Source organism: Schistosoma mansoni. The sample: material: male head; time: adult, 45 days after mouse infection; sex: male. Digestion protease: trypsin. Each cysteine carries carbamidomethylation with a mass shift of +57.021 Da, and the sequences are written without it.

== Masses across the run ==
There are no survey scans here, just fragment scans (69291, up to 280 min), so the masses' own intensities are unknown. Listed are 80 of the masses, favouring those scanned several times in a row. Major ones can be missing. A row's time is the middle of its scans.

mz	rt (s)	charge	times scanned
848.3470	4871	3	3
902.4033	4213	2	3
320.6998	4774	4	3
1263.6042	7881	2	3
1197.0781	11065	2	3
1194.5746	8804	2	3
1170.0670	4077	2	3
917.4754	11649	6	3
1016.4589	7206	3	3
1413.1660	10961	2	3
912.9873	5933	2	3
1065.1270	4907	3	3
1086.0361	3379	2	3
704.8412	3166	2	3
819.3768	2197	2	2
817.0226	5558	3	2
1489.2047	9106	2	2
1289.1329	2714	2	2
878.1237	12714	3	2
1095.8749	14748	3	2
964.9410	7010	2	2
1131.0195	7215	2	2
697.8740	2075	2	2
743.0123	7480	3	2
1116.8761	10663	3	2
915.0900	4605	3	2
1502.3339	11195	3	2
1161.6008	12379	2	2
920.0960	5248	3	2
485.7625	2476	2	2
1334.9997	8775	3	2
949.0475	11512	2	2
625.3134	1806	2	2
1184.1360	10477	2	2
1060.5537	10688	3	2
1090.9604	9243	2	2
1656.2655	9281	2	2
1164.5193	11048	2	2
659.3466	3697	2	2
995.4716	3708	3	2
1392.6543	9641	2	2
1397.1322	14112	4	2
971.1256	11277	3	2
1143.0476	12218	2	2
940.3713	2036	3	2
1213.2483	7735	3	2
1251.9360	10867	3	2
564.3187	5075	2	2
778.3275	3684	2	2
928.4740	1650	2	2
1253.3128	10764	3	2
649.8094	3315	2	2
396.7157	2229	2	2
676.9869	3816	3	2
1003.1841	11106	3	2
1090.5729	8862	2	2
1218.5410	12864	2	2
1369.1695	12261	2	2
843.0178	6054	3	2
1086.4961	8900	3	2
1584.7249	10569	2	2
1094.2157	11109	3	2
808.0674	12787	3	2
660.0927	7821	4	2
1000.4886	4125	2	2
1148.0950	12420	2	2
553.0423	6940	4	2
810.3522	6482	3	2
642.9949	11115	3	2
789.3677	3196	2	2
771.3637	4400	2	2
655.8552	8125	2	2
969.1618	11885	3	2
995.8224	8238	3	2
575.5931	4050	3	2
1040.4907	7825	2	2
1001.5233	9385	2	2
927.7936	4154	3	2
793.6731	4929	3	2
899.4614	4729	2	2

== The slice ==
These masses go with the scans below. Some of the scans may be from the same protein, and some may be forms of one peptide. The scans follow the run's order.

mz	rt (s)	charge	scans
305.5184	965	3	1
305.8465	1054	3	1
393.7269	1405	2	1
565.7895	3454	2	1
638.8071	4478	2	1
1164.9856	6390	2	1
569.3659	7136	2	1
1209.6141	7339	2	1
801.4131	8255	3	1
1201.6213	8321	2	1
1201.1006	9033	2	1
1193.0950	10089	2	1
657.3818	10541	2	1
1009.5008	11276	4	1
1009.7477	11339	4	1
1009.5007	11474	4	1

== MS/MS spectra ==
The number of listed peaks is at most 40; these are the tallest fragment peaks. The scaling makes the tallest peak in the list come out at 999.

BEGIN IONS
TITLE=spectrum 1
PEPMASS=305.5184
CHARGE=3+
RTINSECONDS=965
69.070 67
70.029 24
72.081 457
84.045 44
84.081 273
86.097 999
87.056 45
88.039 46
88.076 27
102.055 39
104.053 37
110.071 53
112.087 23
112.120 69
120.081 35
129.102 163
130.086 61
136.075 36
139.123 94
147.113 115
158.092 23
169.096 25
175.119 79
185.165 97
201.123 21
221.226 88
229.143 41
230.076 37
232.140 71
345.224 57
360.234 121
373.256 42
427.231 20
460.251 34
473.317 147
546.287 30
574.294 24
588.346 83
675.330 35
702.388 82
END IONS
Peak assignments:
m/z 72.081: immonium V
m/z 84.081: immonium K-NH3
m/z 86.097: immonium L/I
m/z 87.056: immonium N
m/z 88.039: immonium D
m/z 112.087: immonium R-NH3
m/z 129.102: y1-H2O
m/z 130.086: y1-NH3
m/z 147.113: y1
m/z 185.165: a2
m/z 230.076: internal ND
m/z 360.234: y3
m/z 473.317: y4
m/z 588.346: y5
m/z 702.388: y6
Possible peptides:
1. LVNDIGRK [0.99]

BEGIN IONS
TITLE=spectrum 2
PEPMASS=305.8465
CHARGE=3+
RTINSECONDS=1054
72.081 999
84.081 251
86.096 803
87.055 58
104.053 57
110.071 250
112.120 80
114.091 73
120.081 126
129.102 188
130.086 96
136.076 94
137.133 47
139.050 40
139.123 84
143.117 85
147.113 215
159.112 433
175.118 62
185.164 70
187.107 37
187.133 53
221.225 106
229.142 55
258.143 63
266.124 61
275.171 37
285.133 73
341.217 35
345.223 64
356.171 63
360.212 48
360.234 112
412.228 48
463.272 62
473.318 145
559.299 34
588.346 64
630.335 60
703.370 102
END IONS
Compared with scan 1, the neutral mass is about 0.98 Da heavier. The peaks in common include that scan's y1, y3, y4 and y5. Shifted by that mass: that scan's y6 to 703.370.
Peak assignments:
m/z 72.081: immonium V
m/z 84.081: immonium K-NH3
m/z 86.096: immonium L/I
m/z 129.102: y1-H2O
m/z 130.086: y1-NH3
m/z 147.113: y1
m/z 185.164: a2
m/z 360.234: y3
m/z 473.318: y4
m/z 588.346: y5
m/z 703.370: y6
Possible peptides:
1. LVN[+0.9840]DIGRK [0.99]

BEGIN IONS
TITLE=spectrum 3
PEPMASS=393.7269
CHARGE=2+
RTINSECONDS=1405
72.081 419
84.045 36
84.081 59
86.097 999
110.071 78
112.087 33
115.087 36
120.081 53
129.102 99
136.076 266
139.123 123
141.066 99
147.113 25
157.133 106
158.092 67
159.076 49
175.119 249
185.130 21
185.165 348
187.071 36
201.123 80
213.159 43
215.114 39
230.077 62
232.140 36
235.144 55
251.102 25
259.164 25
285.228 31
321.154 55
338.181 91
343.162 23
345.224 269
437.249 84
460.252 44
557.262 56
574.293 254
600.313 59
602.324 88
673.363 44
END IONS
Compared with scan 1, this peptide measures about 128.09 Da lighter. Moved by the same mass: scan 1's y3 to 232.140 (y2 here), y4 to 345.224 (y3 here), y5 to 460.252 (y4 here), y6 to 574.293 (y5 here).
Peak assignments:
m/z 72.081: immonium V
m/z 86.097: immonium L/I
m/z 112.087: immonium R-NH3
m/z 158.092: y1-NH3
m/z 175.119: y1
m/z 185.165: a2
m/z 213.159: b2
m/z 215.114: y2-NH3
m/z 230.077: internal ND
m/z 232.140: y2
m/z 343.162: internal NDI
m/z 345.224: y3
m/z 460.252: y4
m/z 557.262: y5-NH3
m/z 574.293: y5
m/z 673.363: y6
Possible peptides:
1. LVNDIGR [0.99]

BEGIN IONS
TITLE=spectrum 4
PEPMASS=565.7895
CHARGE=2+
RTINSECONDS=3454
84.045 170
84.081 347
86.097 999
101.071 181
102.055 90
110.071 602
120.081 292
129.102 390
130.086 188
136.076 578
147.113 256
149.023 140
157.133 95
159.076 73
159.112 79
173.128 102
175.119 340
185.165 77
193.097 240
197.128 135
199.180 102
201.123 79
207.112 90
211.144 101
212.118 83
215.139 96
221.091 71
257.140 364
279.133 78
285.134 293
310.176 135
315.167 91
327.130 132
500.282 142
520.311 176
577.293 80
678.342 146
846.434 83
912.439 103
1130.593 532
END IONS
Peak assignments:
m/z 84.081: immonium K-NH3
m/z 86.097: immonium L/I
m/z 110.071: immonium H
m/z 120.081: immonium F
m/z 129.102: y1-H2O
m/z 130.086: y1-NH3
m/z 136.076: immonium Y
m/z 147.113: y1
m/z 211.144: internal PL
m/z 257.140: a2
m/z 285.134: b2
m/z 310.176: y2
m/z 327.130: internal PND
m/z 520.311: y4
m/z 846.434: y7
Possible peptides:
1. HFPNDPLYK [0.90]

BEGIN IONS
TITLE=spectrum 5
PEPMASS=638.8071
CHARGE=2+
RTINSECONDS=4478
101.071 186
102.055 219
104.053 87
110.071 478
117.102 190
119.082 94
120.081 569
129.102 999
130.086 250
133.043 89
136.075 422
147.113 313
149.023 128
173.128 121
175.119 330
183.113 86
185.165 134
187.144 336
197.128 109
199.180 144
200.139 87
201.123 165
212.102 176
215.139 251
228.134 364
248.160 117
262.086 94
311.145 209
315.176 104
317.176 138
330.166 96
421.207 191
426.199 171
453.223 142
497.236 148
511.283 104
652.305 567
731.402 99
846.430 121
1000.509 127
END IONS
Peak assignments:
m/z 101.071: immonium Q
m/z 110.071: immonium H
m/z 200.139: a2
m/z 228.134: b2
m/z 652.305: y6
Possible peptides:
1. VQNPWPNVDAH [0.35]

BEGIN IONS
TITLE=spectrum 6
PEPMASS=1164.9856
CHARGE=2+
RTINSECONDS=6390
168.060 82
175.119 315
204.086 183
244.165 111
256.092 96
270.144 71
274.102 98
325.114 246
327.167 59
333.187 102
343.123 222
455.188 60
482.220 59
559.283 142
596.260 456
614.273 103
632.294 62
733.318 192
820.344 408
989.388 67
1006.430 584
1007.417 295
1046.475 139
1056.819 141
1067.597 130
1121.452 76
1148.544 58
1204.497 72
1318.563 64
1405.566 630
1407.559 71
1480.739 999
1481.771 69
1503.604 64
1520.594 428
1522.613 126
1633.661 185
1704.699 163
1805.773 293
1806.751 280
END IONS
Peak assignments:
m/z 175.119: y1
m/z 256.092: b3-H2O
m/z 274.102: b3
m/z 343.123: b4-H2O
m/z 482.220: y3
m/z 596.260: y4
m/z 614.273: b7-H2O
m/z 632.294: b7
m/z 733.318: y5
m/z 820.344: y6
m/z 989.388: y7-NH3
m/z 1006.430: y7
m/z 1121.452: y8
m/z 1204.497: y9-CH4SO
m/z 1405.566: y11-CH4SO
m/z 1520.594: y12-CH4SO
m/z 1805.773: y15-CH4SO
Possible peptides:
1. DGTSVTAIDSNM[+15.9949]DWSHNFCR [0.90]

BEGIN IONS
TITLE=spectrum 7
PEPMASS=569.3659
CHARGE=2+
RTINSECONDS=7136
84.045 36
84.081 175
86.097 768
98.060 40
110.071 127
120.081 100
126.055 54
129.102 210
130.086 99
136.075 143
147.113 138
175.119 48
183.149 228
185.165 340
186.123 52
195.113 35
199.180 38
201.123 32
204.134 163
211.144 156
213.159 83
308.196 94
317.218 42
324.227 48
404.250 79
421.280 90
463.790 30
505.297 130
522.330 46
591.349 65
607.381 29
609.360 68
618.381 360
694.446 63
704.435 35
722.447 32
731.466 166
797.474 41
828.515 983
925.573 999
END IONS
Peak assignments:
m/z 84.081: immonium K-NH3
m/z 86.097: immonium L/I
m/z 129.102: y1-H2O
m/z 130.086: y1-NH3
m/z 147.113: y1
m/z 183.149: internal PI-CO
m/z 185.165: a2
m/z 186.123: y2-H2O
m/z 195.113: internal PP
m/z 201.123: internal SL
m/z 204.134: y2
m/z 211.144: internal PI
m/z 213.159: b2
m/z 308.196: internal PPI
m/z 317.218: y3
m/z 324.227: internal PIL
m/z 404.250: y4
m/z 421.280: internal PPIL
m/z 505.297: y5
m/z 522.330: internal PPILT
m/z 609.360: internal PPILTS
m/z 618.381: y6
m/z 731.466: y7
m/z 828.515: y8
m/z 925.573: y9
Possible peptides:
1. IVPPILTSLGK [0.99]

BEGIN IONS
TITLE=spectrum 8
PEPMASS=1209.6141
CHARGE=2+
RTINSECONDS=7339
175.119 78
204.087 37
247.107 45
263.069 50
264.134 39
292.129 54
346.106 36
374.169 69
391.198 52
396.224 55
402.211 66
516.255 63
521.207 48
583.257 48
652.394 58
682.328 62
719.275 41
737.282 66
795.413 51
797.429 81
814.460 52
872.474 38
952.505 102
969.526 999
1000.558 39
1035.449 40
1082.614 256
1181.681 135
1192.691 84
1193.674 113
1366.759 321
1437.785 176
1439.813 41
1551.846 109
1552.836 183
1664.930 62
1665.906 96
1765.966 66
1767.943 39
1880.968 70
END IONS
Peak assignments:
m/z 175.119: y1
m/z 263.069: internal M[+15.9949]D
m/z 264.134: a2
m/z 292.129: b2
m/z 374.169: b3-NH3
m/z 391.198: b3
m/z 521.207: b4-NH3
m/z 652.394: y6
m/z 737.282: b6-NH3
m/z 872.474: y8
m/z 952.505: y9-NH3
m/z 969.526: y9
m/z 1035.449: b9-NH3
m/z 1082.614: y10
m/z 1181.681: y11
m/z 1366.759: y13
m/z 1437.785: y14
m/z 1551.846: y15
m/z 1664.930: y16
m/z 1765.966: y17
Possible peptides:
1. QYVM[+15.9949]DTLNAGQVIPGYGHAVLR [0.99]

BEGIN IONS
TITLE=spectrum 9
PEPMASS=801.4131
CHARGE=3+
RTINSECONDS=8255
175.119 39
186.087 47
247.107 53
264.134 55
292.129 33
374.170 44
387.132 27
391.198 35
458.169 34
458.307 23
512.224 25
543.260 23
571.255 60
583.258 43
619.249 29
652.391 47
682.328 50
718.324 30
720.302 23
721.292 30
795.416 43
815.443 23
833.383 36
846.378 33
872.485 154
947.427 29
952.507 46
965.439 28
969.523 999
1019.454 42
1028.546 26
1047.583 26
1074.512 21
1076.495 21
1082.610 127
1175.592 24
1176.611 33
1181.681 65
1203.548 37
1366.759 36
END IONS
Relative to scan 8, this peptide measures about 16.00 Da lighter. The peaks in common include that scan's b2, b3, y1, y6, y9, y10, y11 and y13.
Peak assignments:
m/z 175.119: y1
m/z 186.087: internal NA
m/z 264.134: a2
m/z 292.129: b2
m/z 374.170: b3-NH3
m/z 391.198: b3
m/z 458.307: y4
m/z 512.224: internal PGYGH
m/z 583.258: internal PGYGHA
m/z 619.249: b5-H2O
m/z 652.391: y6
m/z 720.302: b6-H2O
m/z 721.292: b6-NH3
m/z 795.416: prec-H2O 3+
m/z 833.383: b7-H2O
m/z 947.427: b8-H2O
m/z 952.507: y9-NH3
m/z 965.439: b8
m/z 969.523: y9
m/z 1019.454: b9-NH3
m/z 1082.610: y10
m/z 1181.681: y11
m/z 1203.548: b11-H2O
m/z 1366.759: y13
Possible peptides:
1. QYVMDTLNAGQVIPGYGHAVLR [0.99]

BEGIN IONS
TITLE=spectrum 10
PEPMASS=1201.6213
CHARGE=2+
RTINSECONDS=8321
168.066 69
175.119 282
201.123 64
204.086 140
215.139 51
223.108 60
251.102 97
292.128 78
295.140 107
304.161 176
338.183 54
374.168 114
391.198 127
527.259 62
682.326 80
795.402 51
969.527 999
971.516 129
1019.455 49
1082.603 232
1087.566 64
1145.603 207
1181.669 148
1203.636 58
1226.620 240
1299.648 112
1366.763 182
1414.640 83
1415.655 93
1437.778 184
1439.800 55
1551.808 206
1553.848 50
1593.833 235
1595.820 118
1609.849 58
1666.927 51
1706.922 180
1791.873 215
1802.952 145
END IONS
Same neutral mass as scan 9, in a different charge state. The peaks in common include scan 9's b2, b3, y1, y9, y10, y11 and y13.
Peak assignments:
m/z 175.119: y1
m/z 215.139: internal TL
m/z 292.128: b2
m/z 374.168: b3-NH3
m/z 391.198: b3
m/z 969.527: y9
m/z 1019.455: b9-NH3
m/z 1082.603: y10
m/z 1181.669: y11
m/z 1366.763: y13
m/z 1437.778: y14
m/z 1551.808: y15
Possible peptides:
1. QYVMDTLNAGQVIPGYGHAVLR [0.90]

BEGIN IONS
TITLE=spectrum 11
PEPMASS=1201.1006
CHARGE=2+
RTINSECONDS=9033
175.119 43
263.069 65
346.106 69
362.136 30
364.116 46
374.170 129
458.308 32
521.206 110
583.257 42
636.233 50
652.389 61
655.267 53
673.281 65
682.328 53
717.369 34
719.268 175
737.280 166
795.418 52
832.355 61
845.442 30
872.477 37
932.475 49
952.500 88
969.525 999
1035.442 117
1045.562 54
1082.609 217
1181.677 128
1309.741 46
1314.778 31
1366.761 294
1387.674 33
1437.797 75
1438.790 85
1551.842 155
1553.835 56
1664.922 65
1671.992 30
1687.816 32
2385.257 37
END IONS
Against scan 8, this peptide measures about 17.03 Da lighter. Shared peaks include scan 8's y8, y9, y10, y11, y13, y14, y15 and y16. Moved by the same mass: that scan's b3 to 374.170.
Peak assignments:
m/z 175.119: y1
m/z 263.069: internal M[+15.9949]D
m/z 346.106: internal M[+15.9949]DT-H2O
m/z 362.136: internal VM[+15.9949]D
m/z 364.116: internal M[+15.9949]DT
m/z 374.170: b3
m/z 458.308: y4
m/z 521.206: b4
m/z 636.233: b5
m/z 652.389: y6
m/z 673.281: b6-CH4SO
m/z 719.268: b6-H2O
m/z 737.280: b6
m/z 832.355: b7-H2O
m/z 872.477: y8
m/z 952.500: y9-NH3
m/z 969.525: y9
m/z 1035.442: b9
m/z 1082.609: y10
m/z 1181.677: y11
m/z 1309.741: y12
m/z 1366.761: y13
m/z 1437.797: y14
m/z 1438.790: y14 isotope
m/z 1551.842: y15
m/z 1664.922: y16
Possible peptides:
1. [-17.0265]-QYVM[+15.9949]DTLNAGQVIPGYGHAVLR [0.99]

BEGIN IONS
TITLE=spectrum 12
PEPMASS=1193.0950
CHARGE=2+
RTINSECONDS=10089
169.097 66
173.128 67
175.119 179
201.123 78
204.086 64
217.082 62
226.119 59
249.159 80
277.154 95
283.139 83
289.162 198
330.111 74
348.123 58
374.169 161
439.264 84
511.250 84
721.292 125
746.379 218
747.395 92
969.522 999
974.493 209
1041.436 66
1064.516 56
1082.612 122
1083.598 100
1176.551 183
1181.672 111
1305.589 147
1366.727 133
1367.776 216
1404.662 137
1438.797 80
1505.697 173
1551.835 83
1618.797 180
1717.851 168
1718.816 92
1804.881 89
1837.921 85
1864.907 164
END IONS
Compared with scan 11, the neutral mass is about 16.01 Da lighter. Shared peaks include that scan's b3, y1, y9, y10, y11 and y15.
Peak assignments:
m/z 175.119: y1
m/z 330.111: internal MDT-H2O
m/z 348.123: internal MDT
m/z 374.169: b3
m/z 721.292: b6
m/z 969.522: y9
m/z 1082.612: y10
m/z 1181.672: y11
m/z 1551.835: y15
Possible peptides:
1. [-17.0265]-QYVMDTLNAGQVIPGYGHAVLR [0.90]

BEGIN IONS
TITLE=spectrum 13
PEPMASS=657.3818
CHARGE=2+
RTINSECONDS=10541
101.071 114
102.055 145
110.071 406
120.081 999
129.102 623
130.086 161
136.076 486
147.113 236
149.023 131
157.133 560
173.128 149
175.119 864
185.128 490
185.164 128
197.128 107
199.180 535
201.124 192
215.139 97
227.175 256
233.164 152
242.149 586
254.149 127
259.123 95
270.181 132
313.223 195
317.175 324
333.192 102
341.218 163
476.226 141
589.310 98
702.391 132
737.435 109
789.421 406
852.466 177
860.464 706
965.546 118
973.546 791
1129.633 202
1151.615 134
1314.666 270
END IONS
Peak assignments:
m/z 157.133: a2
m/z 173.128: internal SL-CO
m/z 175.119: y1
m/z 185.128: b2
m/z 199.180: internal LI-CO
m/z 201.124: internal SL
m/z 227.175: internal LI
m/z 242.149: b3
m/z 270.181: internal LGV
m/z 313.223: a4
m/z 341.218: b4
m/z 476.226: y3
m/z 589.310: y4
m/z 702.391: y5
m/z 789.421: y6
m/z 860.464: y7
m/z 973.546: y8
m/z 1129.633: y10
Possible peptides:
1. ALGVLASLIWDR [0.99]

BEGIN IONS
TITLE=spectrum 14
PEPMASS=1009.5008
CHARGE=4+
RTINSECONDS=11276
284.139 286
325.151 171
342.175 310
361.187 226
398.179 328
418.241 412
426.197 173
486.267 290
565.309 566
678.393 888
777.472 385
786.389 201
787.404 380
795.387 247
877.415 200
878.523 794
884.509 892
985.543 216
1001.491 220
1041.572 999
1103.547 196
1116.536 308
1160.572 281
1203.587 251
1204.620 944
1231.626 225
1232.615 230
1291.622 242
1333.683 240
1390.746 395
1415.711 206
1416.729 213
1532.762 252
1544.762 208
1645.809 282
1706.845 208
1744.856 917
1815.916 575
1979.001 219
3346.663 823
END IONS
Peak assignments:
m/z 325.151: b3-NH3
m/z 342.175: b3
m/z 418.241: y4
m/z 426.197: internal PNVD
m/z 565.309: y5
m/z 678.393: y6
m/z 777.472: y7
m/z 878.523: y8
m/z 1041.572: y9
m/z 1103.547: b10-H2O
m/z 1204.620: y10
m/z 1815.916: y16-CH4SO
m/z 1979.001: y17-CH4SO
Possible peptides:
1. VQNPWPNVDAHSGVLLQHYGLTEM[+15.9949]QYYTVLFGVSR [0.60]

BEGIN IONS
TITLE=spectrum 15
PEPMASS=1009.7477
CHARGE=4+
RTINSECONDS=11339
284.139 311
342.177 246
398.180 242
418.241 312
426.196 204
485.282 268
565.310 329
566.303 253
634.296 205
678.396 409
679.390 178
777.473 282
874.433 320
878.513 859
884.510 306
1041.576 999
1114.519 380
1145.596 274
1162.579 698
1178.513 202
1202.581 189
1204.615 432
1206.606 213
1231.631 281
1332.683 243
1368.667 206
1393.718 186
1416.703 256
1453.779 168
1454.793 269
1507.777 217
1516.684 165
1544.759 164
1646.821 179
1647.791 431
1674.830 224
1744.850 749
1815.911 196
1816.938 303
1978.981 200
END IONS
Peak assignments:
m/z 342.177: b3
m/z 398.180: internal NPW
m/z 418.241: y4
m/z 565.310: y5
m/z 678.396: y6
m/z 777.473: y7
m/z 878.513: y8
m/z 1041.576: y9
m/z 1202.581: y20-NH3 2+
m/z 1204.615: y10
m/z 1332.683: y11
m/z 1978.981: y17-CH4SO
Possible peptides:
1. VQNPWPN[+0.9840]VDAHSGVLLQHYGLTEM[+15.9949]QYYTVLFGVSR [0.35]
2. VQNPWPNVDAHSGVLLQHYGLTEM[+15.9949]QYYTVLFGVSR at M+1 [0.25]
3. VQNPWPNVDAHSGVLLQ[+0.9840]HYGLTEM[+15.9949]QYYTVLFGVSR [0.10]

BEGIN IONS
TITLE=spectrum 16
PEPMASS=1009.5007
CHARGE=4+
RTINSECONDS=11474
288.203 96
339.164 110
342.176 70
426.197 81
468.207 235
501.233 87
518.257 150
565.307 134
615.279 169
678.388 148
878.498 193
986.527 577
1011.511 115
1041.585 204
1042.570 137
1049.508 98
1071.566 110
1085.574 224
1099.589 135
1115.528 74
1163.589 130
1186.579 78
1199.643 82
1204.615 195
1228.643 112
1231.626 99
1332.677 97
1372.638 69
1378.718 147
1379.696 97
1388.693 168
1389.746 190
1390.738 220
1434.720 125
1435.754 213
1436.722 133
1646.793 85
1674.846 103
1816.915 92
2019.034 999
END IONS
Peak assignments:
m/z 342.176: b3
m/z 565.307: y5
m/z 678.388: y6
m/z 878.498: y8
m/z 1041.585: y9
m/z 1163.589: b21 2+
m/z 1204.615: y10
m/z 1332.677: y11
Possible peptides:
1. VQNPWPNVDAHSGVLLQHYGLTEM[+15.9949]QYYTVLFGVSR [0.60]

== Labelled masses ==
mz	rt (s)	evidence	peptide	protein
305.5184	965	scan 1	LVNDIGRK	Citrate synthase (A0A3Q0KVH9)
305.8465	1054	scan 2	LVN[+0.9840]DIGRK	Citrate synthase (A0A3Q0KVH9)
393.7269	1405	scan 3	LVNDIGR	Citrate synthase (A0A3Q0KVH9)
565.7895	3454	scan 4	HFPNDPLYK	Citrate synthase (A0A3Q0KVH9)
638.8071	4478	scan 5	VQNPWPNVDAH (only a guess)	Citrate synthase (A0A3Q0KVH9), if the peptide is right
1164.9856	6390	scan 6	DGTSVTAIDSNM[+15.9949]DWSHNFCR	Citrate synthase (A0A3Q0KVH9)
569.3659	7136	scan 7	IVPPILTSLGK	Citrate synthase (A0A3Q0KVH9)
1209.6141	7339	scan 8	QYVM[+15.9949]DTLNAGQVIPGYGHAVLR	Citrate synthase (A0A3Q0KVH9)
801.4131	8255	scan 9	QYVMDTLNAGQVIPGYGHAVLR	Citrate synthase (A0A3Q0KVH9)
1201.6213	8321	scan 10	QYVMDTLNAGQVIPGYGHAVLR	Citrate synthase (A0A3Q0KVH9)
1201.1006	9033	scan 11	[-17.0265]-QYVM[+15.9949]DTLNAGQVIPGYGHAVLR	Citrate synthase (A0A3Q0KVH9)
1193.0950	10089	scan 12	[-17.0265]-QYVMDTLNAGQVIPGYGHAVLR	Citrate synthase (A0A3Q0KVH9)
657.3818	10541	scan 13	ALGVLASLIWDR	Citrate synthase (A0A3Q0KVH9)
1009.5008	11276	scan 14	VQNPWPNVDAHSGVLLQHYGLTEM[+15.9949]QYYTVLFGVSR (uncertain)	Citrate synthase (A0A3Q0KVH9), if the peptide is right
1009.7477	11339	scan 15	VQNPWPN[+0.9840]VDAHSGVLLQHYGLTEM[+15.9949]QYYTVLFGVSR (only a guess)	Citrate synthase (A0A3Q0KVH9), if the peptide is right
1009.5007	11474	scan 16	VQNPWPNVDAHSGVLLQHYGLTEM[+15.9949]QYYTVLFGVSR (uncertain)	Citrate synthase (A0A3Q0KVH9), if the peptide is right

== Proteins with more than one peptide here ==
- Scans 1, 2, 3, 4, 6, 7, 8, 9, 10, 11, 12 and 13: 7 peptides of Citrate synthase (A0A3Q0KVH9). These scans cover residues 224-243, 331-352, 368-376, 384-394, 430-441 and 461-468 of its 470 residues. Scans 5, 14, 15 and 16 may belong here too.